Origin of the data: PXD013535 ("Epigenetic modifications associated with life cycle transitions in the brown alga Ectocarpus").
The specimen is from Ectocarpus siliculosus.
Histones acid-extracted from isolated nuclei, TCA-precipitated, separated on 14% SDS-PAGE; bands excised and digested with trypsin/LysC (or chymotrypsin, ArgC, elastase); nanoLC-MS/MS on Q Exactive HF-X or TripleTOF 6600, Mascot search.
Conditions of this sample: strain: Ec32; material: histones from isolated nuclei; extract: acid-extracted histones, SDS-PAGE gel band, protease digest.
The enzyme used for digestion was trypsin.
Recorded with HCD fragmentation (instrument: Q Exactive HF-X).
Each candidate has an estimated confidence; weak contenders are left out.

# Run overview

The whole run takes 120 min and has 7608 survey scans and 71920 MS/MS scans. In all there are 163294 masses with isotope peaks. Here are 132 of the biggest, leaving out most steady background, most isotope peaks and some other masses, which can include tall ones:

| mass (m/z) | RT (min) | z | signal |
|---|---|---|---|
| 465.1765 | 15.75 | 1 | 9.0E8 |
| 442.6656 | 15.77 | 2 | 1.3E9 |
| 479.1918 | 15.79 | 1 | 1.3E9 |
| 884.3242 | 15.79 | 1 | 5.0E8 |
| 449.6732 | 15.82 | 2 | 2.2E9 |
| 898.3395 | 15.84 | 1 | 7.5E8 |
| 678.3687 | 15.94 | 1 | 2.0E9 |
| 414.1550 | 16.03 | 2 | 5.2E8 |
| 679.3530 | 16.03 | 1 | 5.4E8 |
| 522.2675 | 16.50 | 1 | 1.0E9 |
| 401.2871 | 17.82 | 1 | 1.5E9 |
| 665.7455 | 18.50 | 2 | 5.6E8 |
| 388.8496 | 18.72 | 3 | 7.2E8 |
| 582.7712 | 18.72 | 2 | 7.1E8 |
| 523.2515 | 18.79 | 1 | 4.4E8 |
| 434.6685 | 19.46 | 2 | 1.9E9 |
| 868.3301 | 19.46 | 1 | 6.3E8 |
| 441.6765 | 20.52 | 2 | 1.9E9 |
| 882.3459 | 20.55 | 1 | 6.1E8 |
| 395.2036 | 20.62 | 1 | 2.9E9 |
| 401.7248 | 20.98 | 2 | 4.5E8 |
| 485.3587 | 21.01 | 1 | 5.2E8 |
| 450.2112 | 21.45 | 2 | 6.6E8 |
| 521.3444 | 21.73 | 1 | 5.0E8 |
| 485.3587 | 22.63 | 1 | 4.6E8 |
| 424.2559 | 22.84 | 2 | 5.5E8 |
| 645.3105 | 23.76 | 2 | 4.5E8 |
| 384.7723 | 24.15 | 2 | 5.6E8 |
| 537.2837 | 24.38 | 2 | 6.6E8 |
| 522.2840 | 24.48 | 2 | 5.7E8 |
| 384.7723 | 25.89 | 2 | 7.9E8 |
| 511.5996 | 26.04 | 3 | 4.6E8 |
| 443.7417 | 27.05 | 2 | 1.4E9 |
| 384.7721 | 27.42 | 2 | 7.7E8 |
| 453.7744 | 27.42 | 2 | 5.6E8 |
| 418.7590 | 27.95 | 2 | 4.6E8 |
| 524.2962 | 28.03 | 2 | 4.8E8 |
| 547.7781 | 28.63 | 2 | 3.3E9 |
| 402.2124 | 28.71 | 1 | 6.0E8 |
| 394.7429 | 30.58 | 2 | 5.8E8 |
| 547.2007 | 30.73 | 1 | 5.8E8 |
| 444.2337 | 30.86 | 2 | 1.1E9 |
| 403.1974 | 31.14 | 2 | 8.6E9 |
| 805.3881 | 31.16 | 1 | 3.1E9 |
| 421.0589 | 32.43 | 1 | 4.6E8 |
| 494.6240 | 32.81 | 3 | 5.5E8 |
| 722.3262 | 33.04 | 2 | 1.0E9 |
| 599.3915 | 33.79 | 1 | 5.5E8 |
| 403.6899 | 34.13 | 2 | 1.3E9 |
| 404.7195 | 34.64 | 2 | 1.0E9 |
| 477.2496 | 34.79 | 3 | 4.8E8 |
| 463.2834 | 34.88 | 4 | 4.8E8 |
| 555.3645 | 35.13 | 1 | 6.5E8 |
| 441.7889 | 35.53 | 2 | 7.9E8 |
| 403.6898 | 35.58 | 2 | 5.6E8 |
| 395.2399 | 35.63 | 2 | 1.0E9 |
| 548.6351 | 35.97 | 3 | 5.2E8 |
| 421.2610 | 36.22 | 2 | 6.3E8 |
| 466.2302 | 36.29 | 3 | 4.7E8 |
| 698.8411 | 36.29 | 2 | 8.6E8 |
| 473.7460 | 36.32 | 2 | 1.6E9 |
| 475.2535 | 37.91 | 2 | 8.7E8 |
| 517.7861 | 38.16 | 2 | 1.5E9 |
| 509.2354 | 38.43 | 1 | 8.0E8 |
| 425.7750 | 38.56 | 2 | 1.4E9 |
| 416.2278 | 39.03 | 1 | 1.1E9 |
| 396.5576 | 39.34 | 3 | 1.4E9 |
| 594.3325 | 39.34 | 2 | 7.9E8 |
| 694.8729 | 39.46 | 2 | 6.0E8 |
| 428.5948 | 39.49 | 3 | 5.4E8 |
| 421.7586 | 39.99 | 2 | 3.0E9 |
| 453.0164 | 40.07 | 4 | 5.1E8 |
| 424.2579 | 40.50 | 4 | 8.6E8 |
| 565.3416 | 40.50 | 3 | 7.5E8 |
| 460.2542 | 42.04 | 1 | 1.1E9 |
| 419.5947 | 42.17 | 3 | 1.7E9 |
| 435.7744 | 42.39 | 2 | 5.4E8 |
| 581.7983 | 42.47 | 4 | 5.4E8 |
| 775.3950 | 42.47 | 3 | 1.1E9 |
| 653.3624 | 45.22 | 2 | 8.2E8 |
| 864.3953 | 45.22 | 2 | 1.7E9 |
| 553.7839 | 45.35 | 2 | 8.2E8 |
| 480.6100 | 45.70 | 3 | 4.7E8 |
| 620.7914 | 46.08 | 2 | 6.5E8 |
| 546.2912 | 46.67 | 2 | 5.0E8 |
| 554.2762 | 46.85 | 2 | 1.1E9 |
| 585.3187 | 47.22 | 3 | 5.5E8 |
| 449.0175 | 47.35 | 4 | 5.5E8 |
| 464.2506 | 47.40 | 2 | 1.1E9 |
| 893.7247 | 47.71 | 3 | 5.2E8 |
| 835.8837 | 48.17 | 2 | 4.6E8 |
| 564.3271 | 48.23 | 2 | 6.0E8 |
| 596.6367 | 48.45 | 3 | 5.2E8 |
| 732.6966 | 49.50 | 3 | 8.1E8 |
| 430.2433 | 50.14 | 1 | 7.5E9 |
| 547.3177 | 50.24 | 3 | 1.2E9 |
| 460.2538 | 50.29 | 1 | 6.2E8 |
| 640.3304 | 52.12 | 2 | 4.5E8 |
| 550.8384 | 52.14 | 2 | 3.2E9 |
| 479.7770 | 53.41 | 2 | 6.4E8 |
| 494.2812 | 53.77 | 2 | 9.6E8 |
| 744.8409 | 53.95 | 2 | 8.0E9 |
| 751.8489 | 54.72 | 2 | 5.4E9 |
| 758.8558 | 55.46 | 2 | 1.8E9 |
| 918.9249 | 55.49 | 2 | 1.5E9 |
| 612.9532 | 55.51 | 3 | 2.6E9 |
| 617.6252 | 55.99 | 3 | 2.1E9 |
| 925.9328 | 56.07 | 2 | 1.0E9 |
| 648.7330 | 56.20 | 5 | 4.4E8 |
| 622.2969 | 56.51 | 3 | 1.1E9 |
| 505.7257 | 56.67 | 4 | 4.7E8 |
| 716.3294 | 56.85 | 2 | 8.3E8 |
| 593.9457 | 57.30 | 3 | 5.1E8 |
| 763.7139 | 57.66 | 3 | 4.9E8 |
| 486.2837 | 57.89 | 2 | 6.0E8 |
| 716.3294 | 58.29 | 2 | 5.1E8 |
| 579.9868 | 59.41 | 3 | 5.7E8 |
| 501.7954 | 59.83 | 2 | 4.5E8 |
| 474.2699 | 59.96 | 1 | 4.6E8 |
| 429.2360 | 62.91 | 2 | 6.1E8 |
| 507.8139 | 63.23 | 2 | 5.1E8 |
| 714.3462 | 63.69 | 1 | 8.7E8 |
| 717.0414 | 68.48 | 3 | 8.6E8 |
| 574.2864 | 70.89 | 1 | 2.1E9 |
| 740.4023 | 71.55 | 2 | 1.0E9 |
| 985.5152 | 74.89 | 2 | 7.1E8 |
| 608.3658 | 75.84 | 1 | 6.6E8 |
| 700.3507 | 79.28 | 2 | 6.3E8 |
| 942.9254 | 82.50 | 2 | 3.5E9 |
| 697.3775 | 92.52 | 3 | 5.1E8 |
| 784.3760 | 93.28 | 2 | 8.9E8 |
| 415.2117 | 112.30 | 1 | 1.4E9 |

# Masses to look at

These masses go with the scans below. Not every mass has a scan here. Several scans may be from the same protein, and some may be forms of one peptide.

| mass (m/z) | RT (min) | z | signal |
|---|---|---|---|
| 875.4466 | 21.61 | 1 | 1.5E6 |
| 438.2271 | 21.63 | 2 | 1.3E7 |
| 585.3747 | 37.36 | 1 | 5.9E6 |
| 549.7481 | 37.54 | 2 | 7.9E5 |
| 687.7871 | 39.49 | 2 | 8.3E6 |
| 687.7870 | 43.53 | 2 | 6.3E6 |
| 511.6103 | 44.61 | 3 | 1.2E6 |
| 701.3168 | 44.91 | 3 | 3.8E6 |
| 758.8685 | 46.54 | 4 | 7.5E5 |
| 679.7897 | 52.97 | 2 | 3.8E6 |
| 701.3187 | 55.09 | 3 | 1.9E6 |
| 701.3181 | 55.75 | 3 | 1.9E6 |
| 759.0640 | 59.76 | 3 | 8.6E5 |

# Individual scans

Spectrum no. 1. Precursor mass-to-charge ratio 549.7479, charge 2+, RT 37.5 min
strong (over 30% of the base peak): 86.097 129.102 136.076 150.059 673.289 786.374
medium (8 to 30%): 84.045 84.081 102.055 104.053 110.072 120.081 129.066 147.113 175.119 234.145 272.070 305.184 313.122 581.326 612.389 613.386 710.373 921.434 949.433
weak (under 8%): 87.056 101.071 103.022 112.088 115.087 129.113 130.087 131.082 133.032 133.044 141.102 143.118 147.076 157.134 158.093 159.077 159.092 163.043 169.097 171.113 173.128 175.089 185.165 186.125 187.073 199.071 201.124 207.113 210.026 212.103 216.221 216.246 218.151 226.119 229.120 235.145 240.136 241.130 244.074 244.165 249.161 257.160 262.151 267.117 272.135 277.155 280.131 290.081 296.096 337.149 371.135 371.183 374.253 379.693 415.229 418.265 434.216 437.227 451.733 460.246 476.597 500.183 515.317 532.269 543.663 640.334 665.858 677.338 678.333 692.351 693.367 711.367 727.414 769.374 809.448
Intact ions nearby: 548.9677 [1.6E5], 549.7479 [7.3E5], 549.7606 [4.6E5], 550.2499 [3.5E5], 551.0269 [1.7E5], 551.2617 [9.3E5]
Best candidate: unassigned

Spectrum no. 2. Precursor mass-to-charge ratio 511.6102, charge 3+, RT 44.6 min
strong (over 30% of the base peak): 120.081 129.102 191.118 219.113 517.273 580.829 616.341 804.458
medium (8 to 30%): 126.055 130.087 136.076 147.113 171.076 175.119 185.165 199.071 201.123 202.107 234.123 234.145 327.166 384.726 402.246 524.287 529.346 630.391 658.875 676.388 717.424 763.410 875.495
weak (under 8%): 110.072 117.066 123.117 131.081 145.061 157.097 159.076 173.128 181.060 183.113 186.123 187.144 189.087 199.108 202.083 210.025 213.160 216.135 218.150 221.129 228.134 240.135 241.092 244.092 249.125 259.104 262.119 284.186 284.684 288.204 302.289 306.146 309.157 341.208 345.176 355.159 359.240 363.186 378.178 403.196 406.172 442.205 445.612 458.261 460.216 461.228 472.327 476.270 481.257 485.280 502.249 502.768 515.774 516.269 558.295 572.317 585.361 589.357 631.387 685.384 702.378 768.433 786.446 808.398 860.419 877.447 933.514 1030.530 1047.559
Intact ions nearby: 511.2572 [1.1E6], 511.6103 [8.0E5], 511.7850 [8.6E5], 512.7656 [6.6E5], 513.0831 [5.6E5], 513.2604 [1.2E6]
Best candidate: ESGVINEKSLLESK [confident]
Matched peaks: 129.102 [y1-H2O]; 130.087 [y1-NH3]; 147.113 [y1]; 189.087 [a2]; 199.071 [b2-H2O]; 216.135 [y2-H2O]; 234.145 [y2]; 345.176 [y3-H2O]; 355.159 [b4-H2O]; 363.186 [y3]; 458.261 [y4-H2O]; 476.270 [y4]; 515.774 [y9-NH3^2]; 524.287 [y9^2]; 572.317 [y10-NH3^2]; 580.829 [y10^2]; 589.357 [y5]; 658.875 [y12^2]; 676.388 [y6]; 933.514 [y8]; 1030.530 [y9-NH3]; 1047.559 [y9]
Probably mixed in: FASSTGLAIR (2+, m/z 511.78): 175.119 [y1]; 219.113 [b2]; 288.204 [y2]; 306.146 [b3]; 359.240 [y3]; 472.327 [y4]; 529.346 [y5]; 630.391 [y6]; 717.424 [y7]; 804.458 [y8]; 875.495 [y9]

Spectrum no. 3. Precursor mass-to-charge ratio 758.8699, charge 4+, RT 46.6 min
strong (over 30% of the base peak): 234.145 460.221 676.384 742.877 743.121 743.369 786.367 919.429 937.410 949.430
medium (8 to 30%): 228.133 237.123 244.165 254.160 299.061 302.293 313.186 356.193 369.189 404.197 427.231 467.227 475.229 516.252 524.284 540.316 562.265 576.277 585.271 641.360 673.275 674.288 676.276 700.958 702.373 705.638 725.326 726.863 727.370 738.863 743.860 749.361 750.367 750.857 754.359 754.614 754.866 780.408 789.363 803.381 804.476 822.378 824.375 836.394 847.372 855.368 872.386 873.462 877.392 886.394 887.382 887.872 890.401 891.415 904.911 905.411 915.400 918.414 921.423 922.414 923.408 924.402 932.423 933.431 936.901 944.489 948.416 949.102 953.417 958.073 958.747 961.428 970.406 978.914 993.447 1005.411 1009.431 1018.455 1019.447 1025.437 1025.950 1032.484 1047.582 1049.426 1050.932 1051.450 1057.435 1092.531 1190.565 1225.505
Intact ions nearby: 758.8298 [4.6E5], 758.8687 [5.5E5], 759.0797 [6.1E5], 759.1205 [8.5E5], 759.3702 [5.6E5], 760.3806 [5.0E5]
Relative to scan 2, the neutral mass is about 1499.64 Da heavier. Recurring here: that scan's y2, y6 and y9^2.
Best candidate: TREGNDLYM[Oxidation]EM[Oxidation]KESGVINEKSLLESK [probable]
Matched peaks: 234.145 [y2]; 369.189 [b3-H2O]; 524.284 [y9^2]; 676.384 [y6]; 754.359 [prec-H2O^4]; 754.614 [prec-NH3^4]; 754.866 [prec-NH3^4 13C]; 786.367 [b7]; 804.476 [y7]; 887.382 [b15^2]; 936.901 [b16^2]; 937.410 [b16^2 13C]; 949.430 [b8]; 993.447 [b17^2]; 1225.505 [b10]

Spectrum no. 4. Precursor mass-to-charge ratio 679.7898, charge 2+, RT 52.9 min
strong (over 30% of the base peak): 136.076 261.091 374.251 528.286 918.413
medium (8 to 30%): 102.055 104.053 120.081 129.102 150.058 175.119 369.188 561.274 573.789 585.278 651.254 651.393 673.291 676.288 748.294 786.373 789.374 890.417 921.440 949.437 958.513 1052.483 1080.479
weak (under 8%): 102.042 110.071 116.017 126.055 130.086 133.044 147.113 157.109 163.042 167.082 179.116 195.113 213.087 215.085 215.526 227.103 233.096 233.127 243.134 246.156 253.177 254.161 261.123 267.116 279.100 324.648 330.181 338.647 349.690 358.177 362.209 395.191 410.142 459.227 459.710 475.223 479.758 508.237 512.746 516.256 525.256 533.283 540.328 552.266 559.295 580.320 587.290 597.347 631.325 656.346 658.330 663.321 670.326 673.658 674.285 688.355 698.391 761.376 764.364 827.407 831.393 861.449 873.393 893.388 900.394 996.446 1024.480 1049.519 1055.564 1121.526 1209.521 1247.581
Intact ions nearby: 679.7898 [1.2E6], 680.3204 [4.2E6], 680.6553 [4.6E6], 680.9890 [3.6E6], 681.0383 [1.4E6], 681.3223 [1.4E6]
Best candidate: TREGNDLYMEM [confident]
Matched peaks: 102.055 [imm. E]; 104.053 [imm. M]; 136.076 [imm. Y]; 150.058 [y1]; 261.091 [y2-H2O]; 279.100 [y2]; 369.188 [b3-H2O]; 410.142 [y3]; 475.223 [b8^2]; 673.291 [b6]; 786.373 [b7]; 921.440 [a8]; 949.437 [b8]; 1052.483 [a9]; 1080.479 [b9]; 1209.521 [b10]

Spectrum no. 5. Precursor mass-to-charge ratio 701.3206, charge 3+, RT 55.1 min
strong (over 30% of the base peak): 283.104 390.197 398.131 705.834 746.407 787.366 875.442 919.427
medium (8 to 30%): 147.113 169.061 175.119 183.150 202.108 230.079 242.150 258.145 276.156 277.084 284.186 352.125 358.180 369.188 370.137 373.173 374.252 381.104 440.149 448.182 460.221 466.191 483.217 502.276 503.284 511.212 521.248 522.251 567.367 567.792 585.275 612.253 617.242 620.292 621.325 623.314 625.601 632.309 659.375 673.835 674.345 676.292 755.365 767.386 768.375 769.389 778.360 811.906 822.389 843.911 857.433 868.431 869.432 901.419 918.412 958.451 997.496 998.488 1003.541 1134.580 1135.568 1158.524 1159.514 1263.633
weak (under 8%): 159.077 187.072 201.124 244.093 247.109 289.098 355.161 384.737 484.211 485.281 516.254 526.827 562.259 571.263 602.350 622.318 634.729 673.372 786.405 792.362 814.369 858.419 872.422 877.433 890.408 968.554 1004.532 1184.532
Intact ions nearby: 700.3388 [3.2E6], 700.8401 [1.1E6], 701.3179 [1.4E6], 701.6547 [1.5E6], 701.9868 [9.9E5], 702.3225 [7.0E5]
Best candidate: EGNDLYM[Oxidation]EMKESGVINEK [confident]
Matched peaks: 147.113 [y1]; 159.077 [a2]; 169.061 [b2-H2O]; 187.072 [b2]; 230.079 [int ND]; 244.093 [int NE]; 258.145 [y2-H2O]; 276.156 [y2]; 277.084 [int M[Oxidation]E]; 283.104 [b3-H2O]; 373.173 [y3-NH3]; 390.197 [y3]; 398.131 [b4-H2O]; 440.149 [int YM[Oxidation]E]; 485.281 [y4-H2O]; 502.276 [y9^2]; 503.284 [y4]; 511.212 [b5-H2O]; 567.792 [y10^2]; 602.350 [y5]; 623.314 [y11-H2O^2]; 632.309 [y11^2]; 659.375 [y6]; 673.835 [y12-CH4SO^2]; 705.834 [y12^2]; 746.407 [y7]; 755.365 [y13-CH4SO^2]; 778.360 [y13-H2O^2]; 787.366 [y13^2]; 811.906 [y14-CH4SO^2]; 843.911 [y14^2]; 857.433 [y8-H2O]; 858.419 [y8-NH3]; 875.442 [y8]; 901.419 [y15^2]; 958.451 [y16^2]; 1003.541 [y9]; 1134.580 [y10]; 1263.633 [y11]

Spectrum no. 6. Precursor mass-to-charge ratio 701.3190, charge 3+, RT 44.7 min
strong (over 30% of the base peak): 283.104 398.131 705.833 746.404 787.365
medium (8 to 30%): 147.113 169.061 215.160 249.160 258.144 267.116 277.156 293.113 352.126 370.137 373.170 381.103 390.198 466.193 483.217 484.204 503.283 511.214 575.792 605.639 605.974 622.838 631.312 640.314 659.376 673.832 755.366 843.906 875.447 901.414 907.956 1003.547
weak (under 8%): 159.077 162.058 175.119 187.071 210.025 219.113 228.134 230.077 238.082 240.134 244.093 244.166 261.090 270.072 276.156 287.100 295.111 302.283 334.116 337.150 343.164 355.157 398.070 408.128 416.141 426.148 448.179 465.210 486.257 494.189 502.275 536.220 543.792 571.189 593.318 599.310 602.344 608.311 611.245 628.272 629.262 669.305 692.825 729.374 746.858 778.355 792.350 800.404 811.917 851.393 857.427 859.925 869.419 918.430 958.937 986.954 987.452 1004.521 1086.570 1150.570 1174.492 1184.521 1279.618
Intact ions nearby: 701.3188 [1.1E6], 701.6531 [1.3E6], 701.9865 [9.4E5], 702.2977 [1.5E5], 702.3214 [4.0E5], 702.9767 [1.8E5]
The same precursor as scan 5, but 10 min earlier. A modification may sit on another residue here, which would move the fragments between the two sites. Recurring here: that scan's y7, y8, y9, y9^2, y12^2, y13^2, y14^2 and y15^2.
Best candidate: EGNDLYMEM[Oxidation]KESGVINEK [confident]
Matched peaks: 147.113 [y1]; 159.077 [a2]; 169.061 [b2-H2O]; 187.071 [b2]; 228.134 [int IN]; 230.077 [int ND]; 244.093 [int NE]; 249.160 [int LY-CO]; 258.144 [y2-H2O]; 261.090 [int ME]; 267.116 [int YM-CO]; 276.156 [y2]; 277.156 [int LY]; 283.104 [b3-H2O]; 287.100 [int GND]; 295.111 [int YM]; 343.164 [int NDL]; 373.170 [y3-NH3]; 390.198 [y3]; 398.131 [b4-H2O]; 408.128 [int MEM[Oxidation]]; 416.141 [b4]; 486.257 [y4-NH3]; 502.275 [y9^2]; 503.283 [y4]; 511.214 [b5-H2O]; 536.220 [int MEM[Oxidation]K]; 543.792 [y10-CH4SO^2]; 571.189 [int YMEM[Oxidation]]; 575.792 [y10^2]; 608.311 [y11-CH4SO^2]; 631.312 [y11-H2O^2]; 640.314 [y11^2]; 659.376 [y6]; 673.832 [y12-CH4SO^2]; 705.833 [y12^2]; 729.374 [y7-NH3]; 746.404 [y7]; 755.366 [y13-CH4SO^2]; 778.355 [y13-H2O^2]; 787.365 [y13^2]; 843.906 [y14^2]; 869.419 [y15-CH4SO^2]; 875.447 [y8]; 901.414 [y15^2]; 986.954 [y17^2]; 987.452 [y17^2 13C]; 1003.547 [y9]; 1150.570 [y10]; 1279.618 [y11]

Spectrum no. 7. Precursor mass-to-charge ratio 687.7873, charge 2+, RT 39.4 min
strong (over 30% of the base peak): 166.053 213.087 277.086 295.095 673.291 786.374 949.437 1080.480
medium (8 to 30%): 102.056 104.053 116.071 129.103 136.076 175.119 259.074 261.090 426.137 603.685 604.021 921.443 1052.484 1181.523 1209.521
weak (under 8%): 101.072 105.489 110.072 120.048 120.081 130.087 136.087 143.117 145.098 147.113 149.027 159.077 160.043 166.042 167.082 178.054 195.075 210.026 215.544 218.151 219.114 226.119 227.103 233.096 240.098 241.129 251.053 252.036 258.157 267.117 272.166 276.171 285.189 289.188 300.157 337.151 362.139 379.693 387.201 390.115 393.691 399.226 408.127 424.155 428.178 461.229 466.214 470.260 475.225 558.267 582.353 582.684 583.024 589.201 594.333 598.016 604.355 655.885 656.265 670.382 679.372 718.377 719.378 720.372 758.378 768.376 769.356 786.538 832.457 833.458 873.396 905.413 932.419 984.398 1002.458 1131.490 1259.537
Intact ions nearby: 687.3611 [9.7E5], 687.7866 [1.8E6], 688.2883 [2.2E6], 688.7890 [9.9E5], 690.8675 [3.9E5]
Against scan 4, the neutral mass is about 15.99 Da heavier. The peaks in common include that scan's b6, b7, b8, b8^2, b9 and b10. Moved by the same mass: scan 4's y1 to 166.053, y2 to 295.095, y3 to 426.137.
Best candidate: TREGNDLYMEM[Oxidation] [confident]
Matched peaks: 102.056 [imm. E]; 104.053 [imm. M]; 136.076 [imm. Y]; 166.053 [y1]; 233.096 [int ME-CO]; 241.129 [b2-NH3]; 258.157 [b2]; 261.090 [int ME]; 277.086 [y2-H2O]; 295.095 [y2]; 337.151 [b6^2]; 362.139 [y3-CH4SO]; 387.201 [b3]; 393.691 [b7^2]; 408.127 [y3-H2O]; 424.155 [int YME]; 426.137 [y3]; 466.214 [b8-H2O^2]; 475.225 [b8^2]; 558.267 [b5]; 589.201 [y4]; 656.265 [b6-NH3]; 673.291 [b6]; 758.378 [a7]; 769.356 [b7-NH3]; 786.374 [b7]; 921.443 [a8]; 932.419 [b8-NH3]; 949.437 [b8]; 1052.484 [a9]; 1080.480 [b9]; 1181.523 [a10]; 1209.521 [b10]

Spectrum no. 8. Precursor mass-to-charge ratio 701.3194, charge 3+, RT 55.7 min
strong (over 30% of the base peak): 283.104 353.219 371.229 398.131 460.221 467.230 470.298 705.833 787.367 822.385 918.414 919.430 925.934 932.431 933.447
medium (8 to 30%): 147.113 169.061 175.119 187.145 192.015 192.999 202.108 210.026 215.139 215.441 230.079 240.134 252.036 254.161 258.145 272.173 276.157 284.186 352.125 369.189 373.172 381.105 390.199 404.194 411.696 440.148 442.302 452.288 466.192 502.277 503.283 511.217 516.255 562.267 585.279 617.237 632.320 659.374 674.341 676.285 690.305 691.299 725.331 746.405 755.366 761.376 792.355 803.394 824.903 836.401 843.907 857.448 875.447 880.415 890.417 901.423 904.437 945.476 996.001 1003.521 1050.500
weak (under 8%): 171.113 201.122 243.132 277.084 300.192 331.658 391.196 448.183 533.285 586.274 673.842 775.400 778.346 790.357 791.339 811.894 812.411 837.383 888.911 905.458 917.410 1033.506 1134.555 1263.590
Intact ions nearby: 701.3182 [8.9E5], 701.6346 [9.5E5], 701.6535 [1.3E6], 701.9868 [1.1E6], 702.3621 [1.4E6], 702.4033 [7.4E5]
The same precursor as scan 6, but 11 min later. A modification may sit on another residue here, which would move the fragments between the two sites. Recurring here: scan 6's y6, y7, y8, y9^2, y12^2, y13^2, y14^2 and y15^2.
Best candidate: EGNDLYM[Oxidation]EMKESGVINEK [probable]; or EGNDLYMEM[Oxidation]KESGVINEK [unlikely]
Matched peaks, taking the likeliest candidate: 147.113 [y1]; 169.061 [b2-H2O]; 258.145 [y2-H2O]; 276.157 [y2]; 283.104 [b3-H2O]; 373.172 [y3-NH3]; 390.199 [y3]; 398.131 [b4-H2O]; 440.148 [int YM[Oxidation]E]; 502.277 [y9^2]; 503.283 [y4]; 511.217 [b5-H2O]; 632.320 [y11^2]; 659.374 [y6]; 705.833 [y12^2]; 746.405 [y7]; 755.366 [y13-CH4SO^2]; 787.367 [y13^2]; 791.339 [b14-H2O^2]; 843.907 [y14^2]; 875.447 [y8]; 901.423 [y15^2]

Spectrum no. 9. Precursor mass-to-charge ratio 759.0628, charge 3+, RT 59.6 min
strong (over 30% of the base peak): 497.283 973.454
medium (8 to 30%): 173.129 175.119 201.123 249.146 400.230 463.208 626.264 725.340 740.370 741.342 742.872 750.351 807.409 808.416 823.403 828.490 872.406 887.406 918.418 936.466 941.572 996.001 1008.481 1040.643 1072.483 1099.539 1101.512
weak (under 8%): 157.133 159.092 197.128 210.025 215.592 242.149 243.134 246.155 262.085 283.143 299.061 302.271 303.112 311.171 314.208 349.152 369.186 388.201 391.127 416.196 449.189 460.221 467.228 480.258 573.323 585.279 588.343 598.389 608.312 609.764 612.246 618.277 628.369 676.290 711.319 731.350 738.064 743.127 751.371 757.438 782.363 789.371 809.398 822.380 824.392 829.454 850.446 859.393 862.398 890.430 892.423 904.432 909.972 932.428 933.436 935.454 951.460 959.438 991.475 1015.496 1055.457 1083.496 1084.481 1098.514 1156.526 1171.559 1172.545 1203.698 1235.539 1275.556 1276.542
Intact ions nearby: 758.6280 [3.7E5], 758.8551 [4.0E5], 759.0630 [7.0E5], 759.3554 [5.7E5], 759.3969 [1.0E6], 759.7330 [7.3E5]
Best candidate: SLLESKVALVYGQM[Oxidation]NEPPGAR [confident]
Matched peaks: 173.129 [a2]; 175.119 [y1]; 201.123 [b2]; 246.155 [y2]; 249.146 [y5^2]; 314.208 [b3]; 349.152 [int YGQ]; 391.127 [int M[Oxidation]NE]; 400.230 [y4]; 480.258 [y5-NH3]; 497.283 [y5]; 608.312 [y6-H2O]; 609.764 [y11-NH3^2]; 618.277 [y11^2]; 740.370 [y7]; 757.438 [b7]; 809.398 [y15^2]; 823.403 [y8-CH4SO]; 828.490 [b8]; 887.406 [y8]; 941.572 [b9]; 951.460 [y9-CH4SO]; 1008.481 [y10-CH4SO]; 1040.643 [b10]; 1055.457 [y10-NH3]; 1072.483 [y10]; 1203.698 [b11]; 1235.539 [y11]

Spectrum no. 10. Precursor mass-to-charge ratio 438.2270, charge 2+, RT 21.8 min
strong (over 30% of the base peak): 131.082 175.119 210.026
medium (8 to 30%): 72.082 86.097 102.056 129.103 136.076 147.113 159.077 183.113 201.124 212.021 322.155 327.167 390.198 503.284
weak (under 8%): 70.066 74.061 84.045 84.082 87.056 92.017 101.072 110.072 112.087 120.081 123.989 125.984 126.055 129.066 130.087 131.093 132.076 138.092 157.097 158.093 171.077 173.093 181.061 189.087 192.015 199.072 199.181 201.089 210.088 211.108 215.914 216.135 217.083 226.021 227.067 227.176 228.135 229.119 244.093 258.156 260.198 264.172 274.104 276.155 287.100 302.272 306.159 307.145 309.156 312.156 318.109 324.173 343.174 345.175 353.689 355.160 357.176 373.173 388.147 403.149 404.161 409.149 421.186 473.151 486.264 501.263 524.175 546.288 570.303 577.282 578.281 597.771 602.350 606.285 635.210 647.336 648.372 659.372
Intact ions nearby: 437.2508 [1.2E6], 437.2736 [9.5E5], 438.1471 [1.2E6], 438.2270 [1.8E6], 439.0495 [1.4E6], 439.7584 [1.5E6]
Against scan 6, this peptide measures about 1226.50 Da lighter. Recurring here: that scan's y1, y2, y3, y4 and y6.
Best candidate: ESGVINEK [confident]
Matched peaks: 72.082 [imm. V]; 84.045 [imm. E-H2O]; 84.082 [imm. K-NH3]; 86.097 [imm. L/I]; 87.056 [imm. N]; 102.056 [a1]; 129.103 [y1-H2O]; 130.087 [y1-NH3]; 147.113 [y1]; 189.087 [a2]; 199.072 [b2-H2O]; 217.083 [b2]; 274.104 [b3]; 276.155 [y2]; 345.175 [a4]; 355.160 [b4-H2O]; 373.173 [b4]; 390.198 [y3]; 503.284 [y4]; 602.350 [y5]; 659.372 [y6]

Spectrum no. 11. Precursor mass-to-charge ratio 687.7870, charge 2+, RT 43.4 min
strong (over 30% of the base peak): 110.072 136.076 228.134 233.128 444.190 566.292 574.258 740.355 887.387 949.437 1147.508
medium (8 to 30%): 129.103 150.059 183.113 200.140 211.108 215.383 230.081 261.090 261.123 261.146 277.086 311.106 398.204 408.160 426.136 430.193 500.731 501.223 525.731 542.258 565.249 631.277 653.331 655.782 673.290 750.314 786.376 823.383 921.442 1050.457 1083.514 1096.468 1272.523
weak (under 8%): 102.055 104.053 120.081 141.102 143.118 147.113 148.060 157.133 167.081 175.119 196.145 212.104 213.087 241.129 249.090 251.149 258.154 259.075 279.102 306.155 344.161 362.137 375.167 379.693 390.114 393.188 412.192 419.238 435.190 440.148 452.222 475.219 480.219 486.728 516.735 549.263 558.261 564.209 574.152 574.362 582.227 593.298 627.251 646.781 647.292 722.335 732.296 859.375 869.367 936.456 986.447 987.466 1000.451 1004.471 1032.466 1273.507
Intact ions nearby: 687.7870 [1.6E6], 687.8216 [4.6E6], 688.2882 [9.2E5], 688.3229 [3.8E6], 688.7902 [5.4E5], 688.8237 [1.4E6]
The same precursor as scan 7, but 4 min later. A modification may sit on another residue here, which would move the fragments between the two sites. The peaks in common include scan 7's b2, b5, b6, b7, b8, b8^2 and y3.
Best candidate: TREGNDLYM[Oxidation]EM [confident]
Matched peaks: 102.055 [imm. E]; 104.053 [imm. M]; 136.076 [imm. Y]; 150.059 [y1]; 241.129 [b2-NH3]; 258.154 [b2]; 261.090 [y2-H2O]; 279.102 [y2]; 362.137 [y3-CH4SO]; 426.136 [y3]; 475.219 [b8^2]; 558.261 [b5]; 673.290 [b6]; 786.376 [b7]; 921.442 [a8]; 949.437 [b8]; 1096.468 [b9]; 1273.507 [y10]

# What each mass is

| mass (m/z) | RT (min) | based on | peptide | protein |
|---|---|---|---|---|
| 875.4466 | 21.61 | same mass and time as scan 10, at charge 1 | ESGVINEK | atpB |
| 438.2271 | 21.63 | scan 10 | ESGVINEK | atpB |
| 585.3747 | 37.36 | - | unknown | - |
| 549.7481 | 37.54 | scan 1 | unknown | - |
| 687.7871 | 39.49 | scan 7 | TREGNDLYMEM[Oxidation] | atpB |
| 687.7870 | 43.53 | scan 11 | TREGNDLYM[Oxidation]EM | atpB |
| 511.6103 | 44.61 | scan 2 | ESGVINEKSLLESK | atpB |
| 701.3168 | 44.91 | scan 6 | EGNDLYMEM[Oxidation]KESGVINEK | atpB |
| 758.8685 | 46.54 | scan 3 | TREGNDLYM[Oxidation]EM[Oxidation]KESGVINEKSLLESK | atpB |
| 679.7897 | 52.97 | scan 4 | TREGNDLYMEM | atpB |
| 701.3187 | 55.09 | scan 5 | EGNDLYM[Oxidation]EMKESGVINEK | atpB |
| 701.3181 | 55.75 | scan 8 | EGNDLYM[Oxidation]EMKESGVINEK (site uncertain) | atpB |
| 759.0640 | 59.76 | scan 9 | SLLESKVALVYGQM[Oxidation]NEPPGAR | atpB |

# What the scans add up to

- Scans 2, 3, 4, 5, 6, 7, 8, 9, 10 and 11: 6 peptides of ATP synthase subunit beta, chloroplastic (atpB, D1J7B4). These scans cover residues 195-235 of its 481 residues.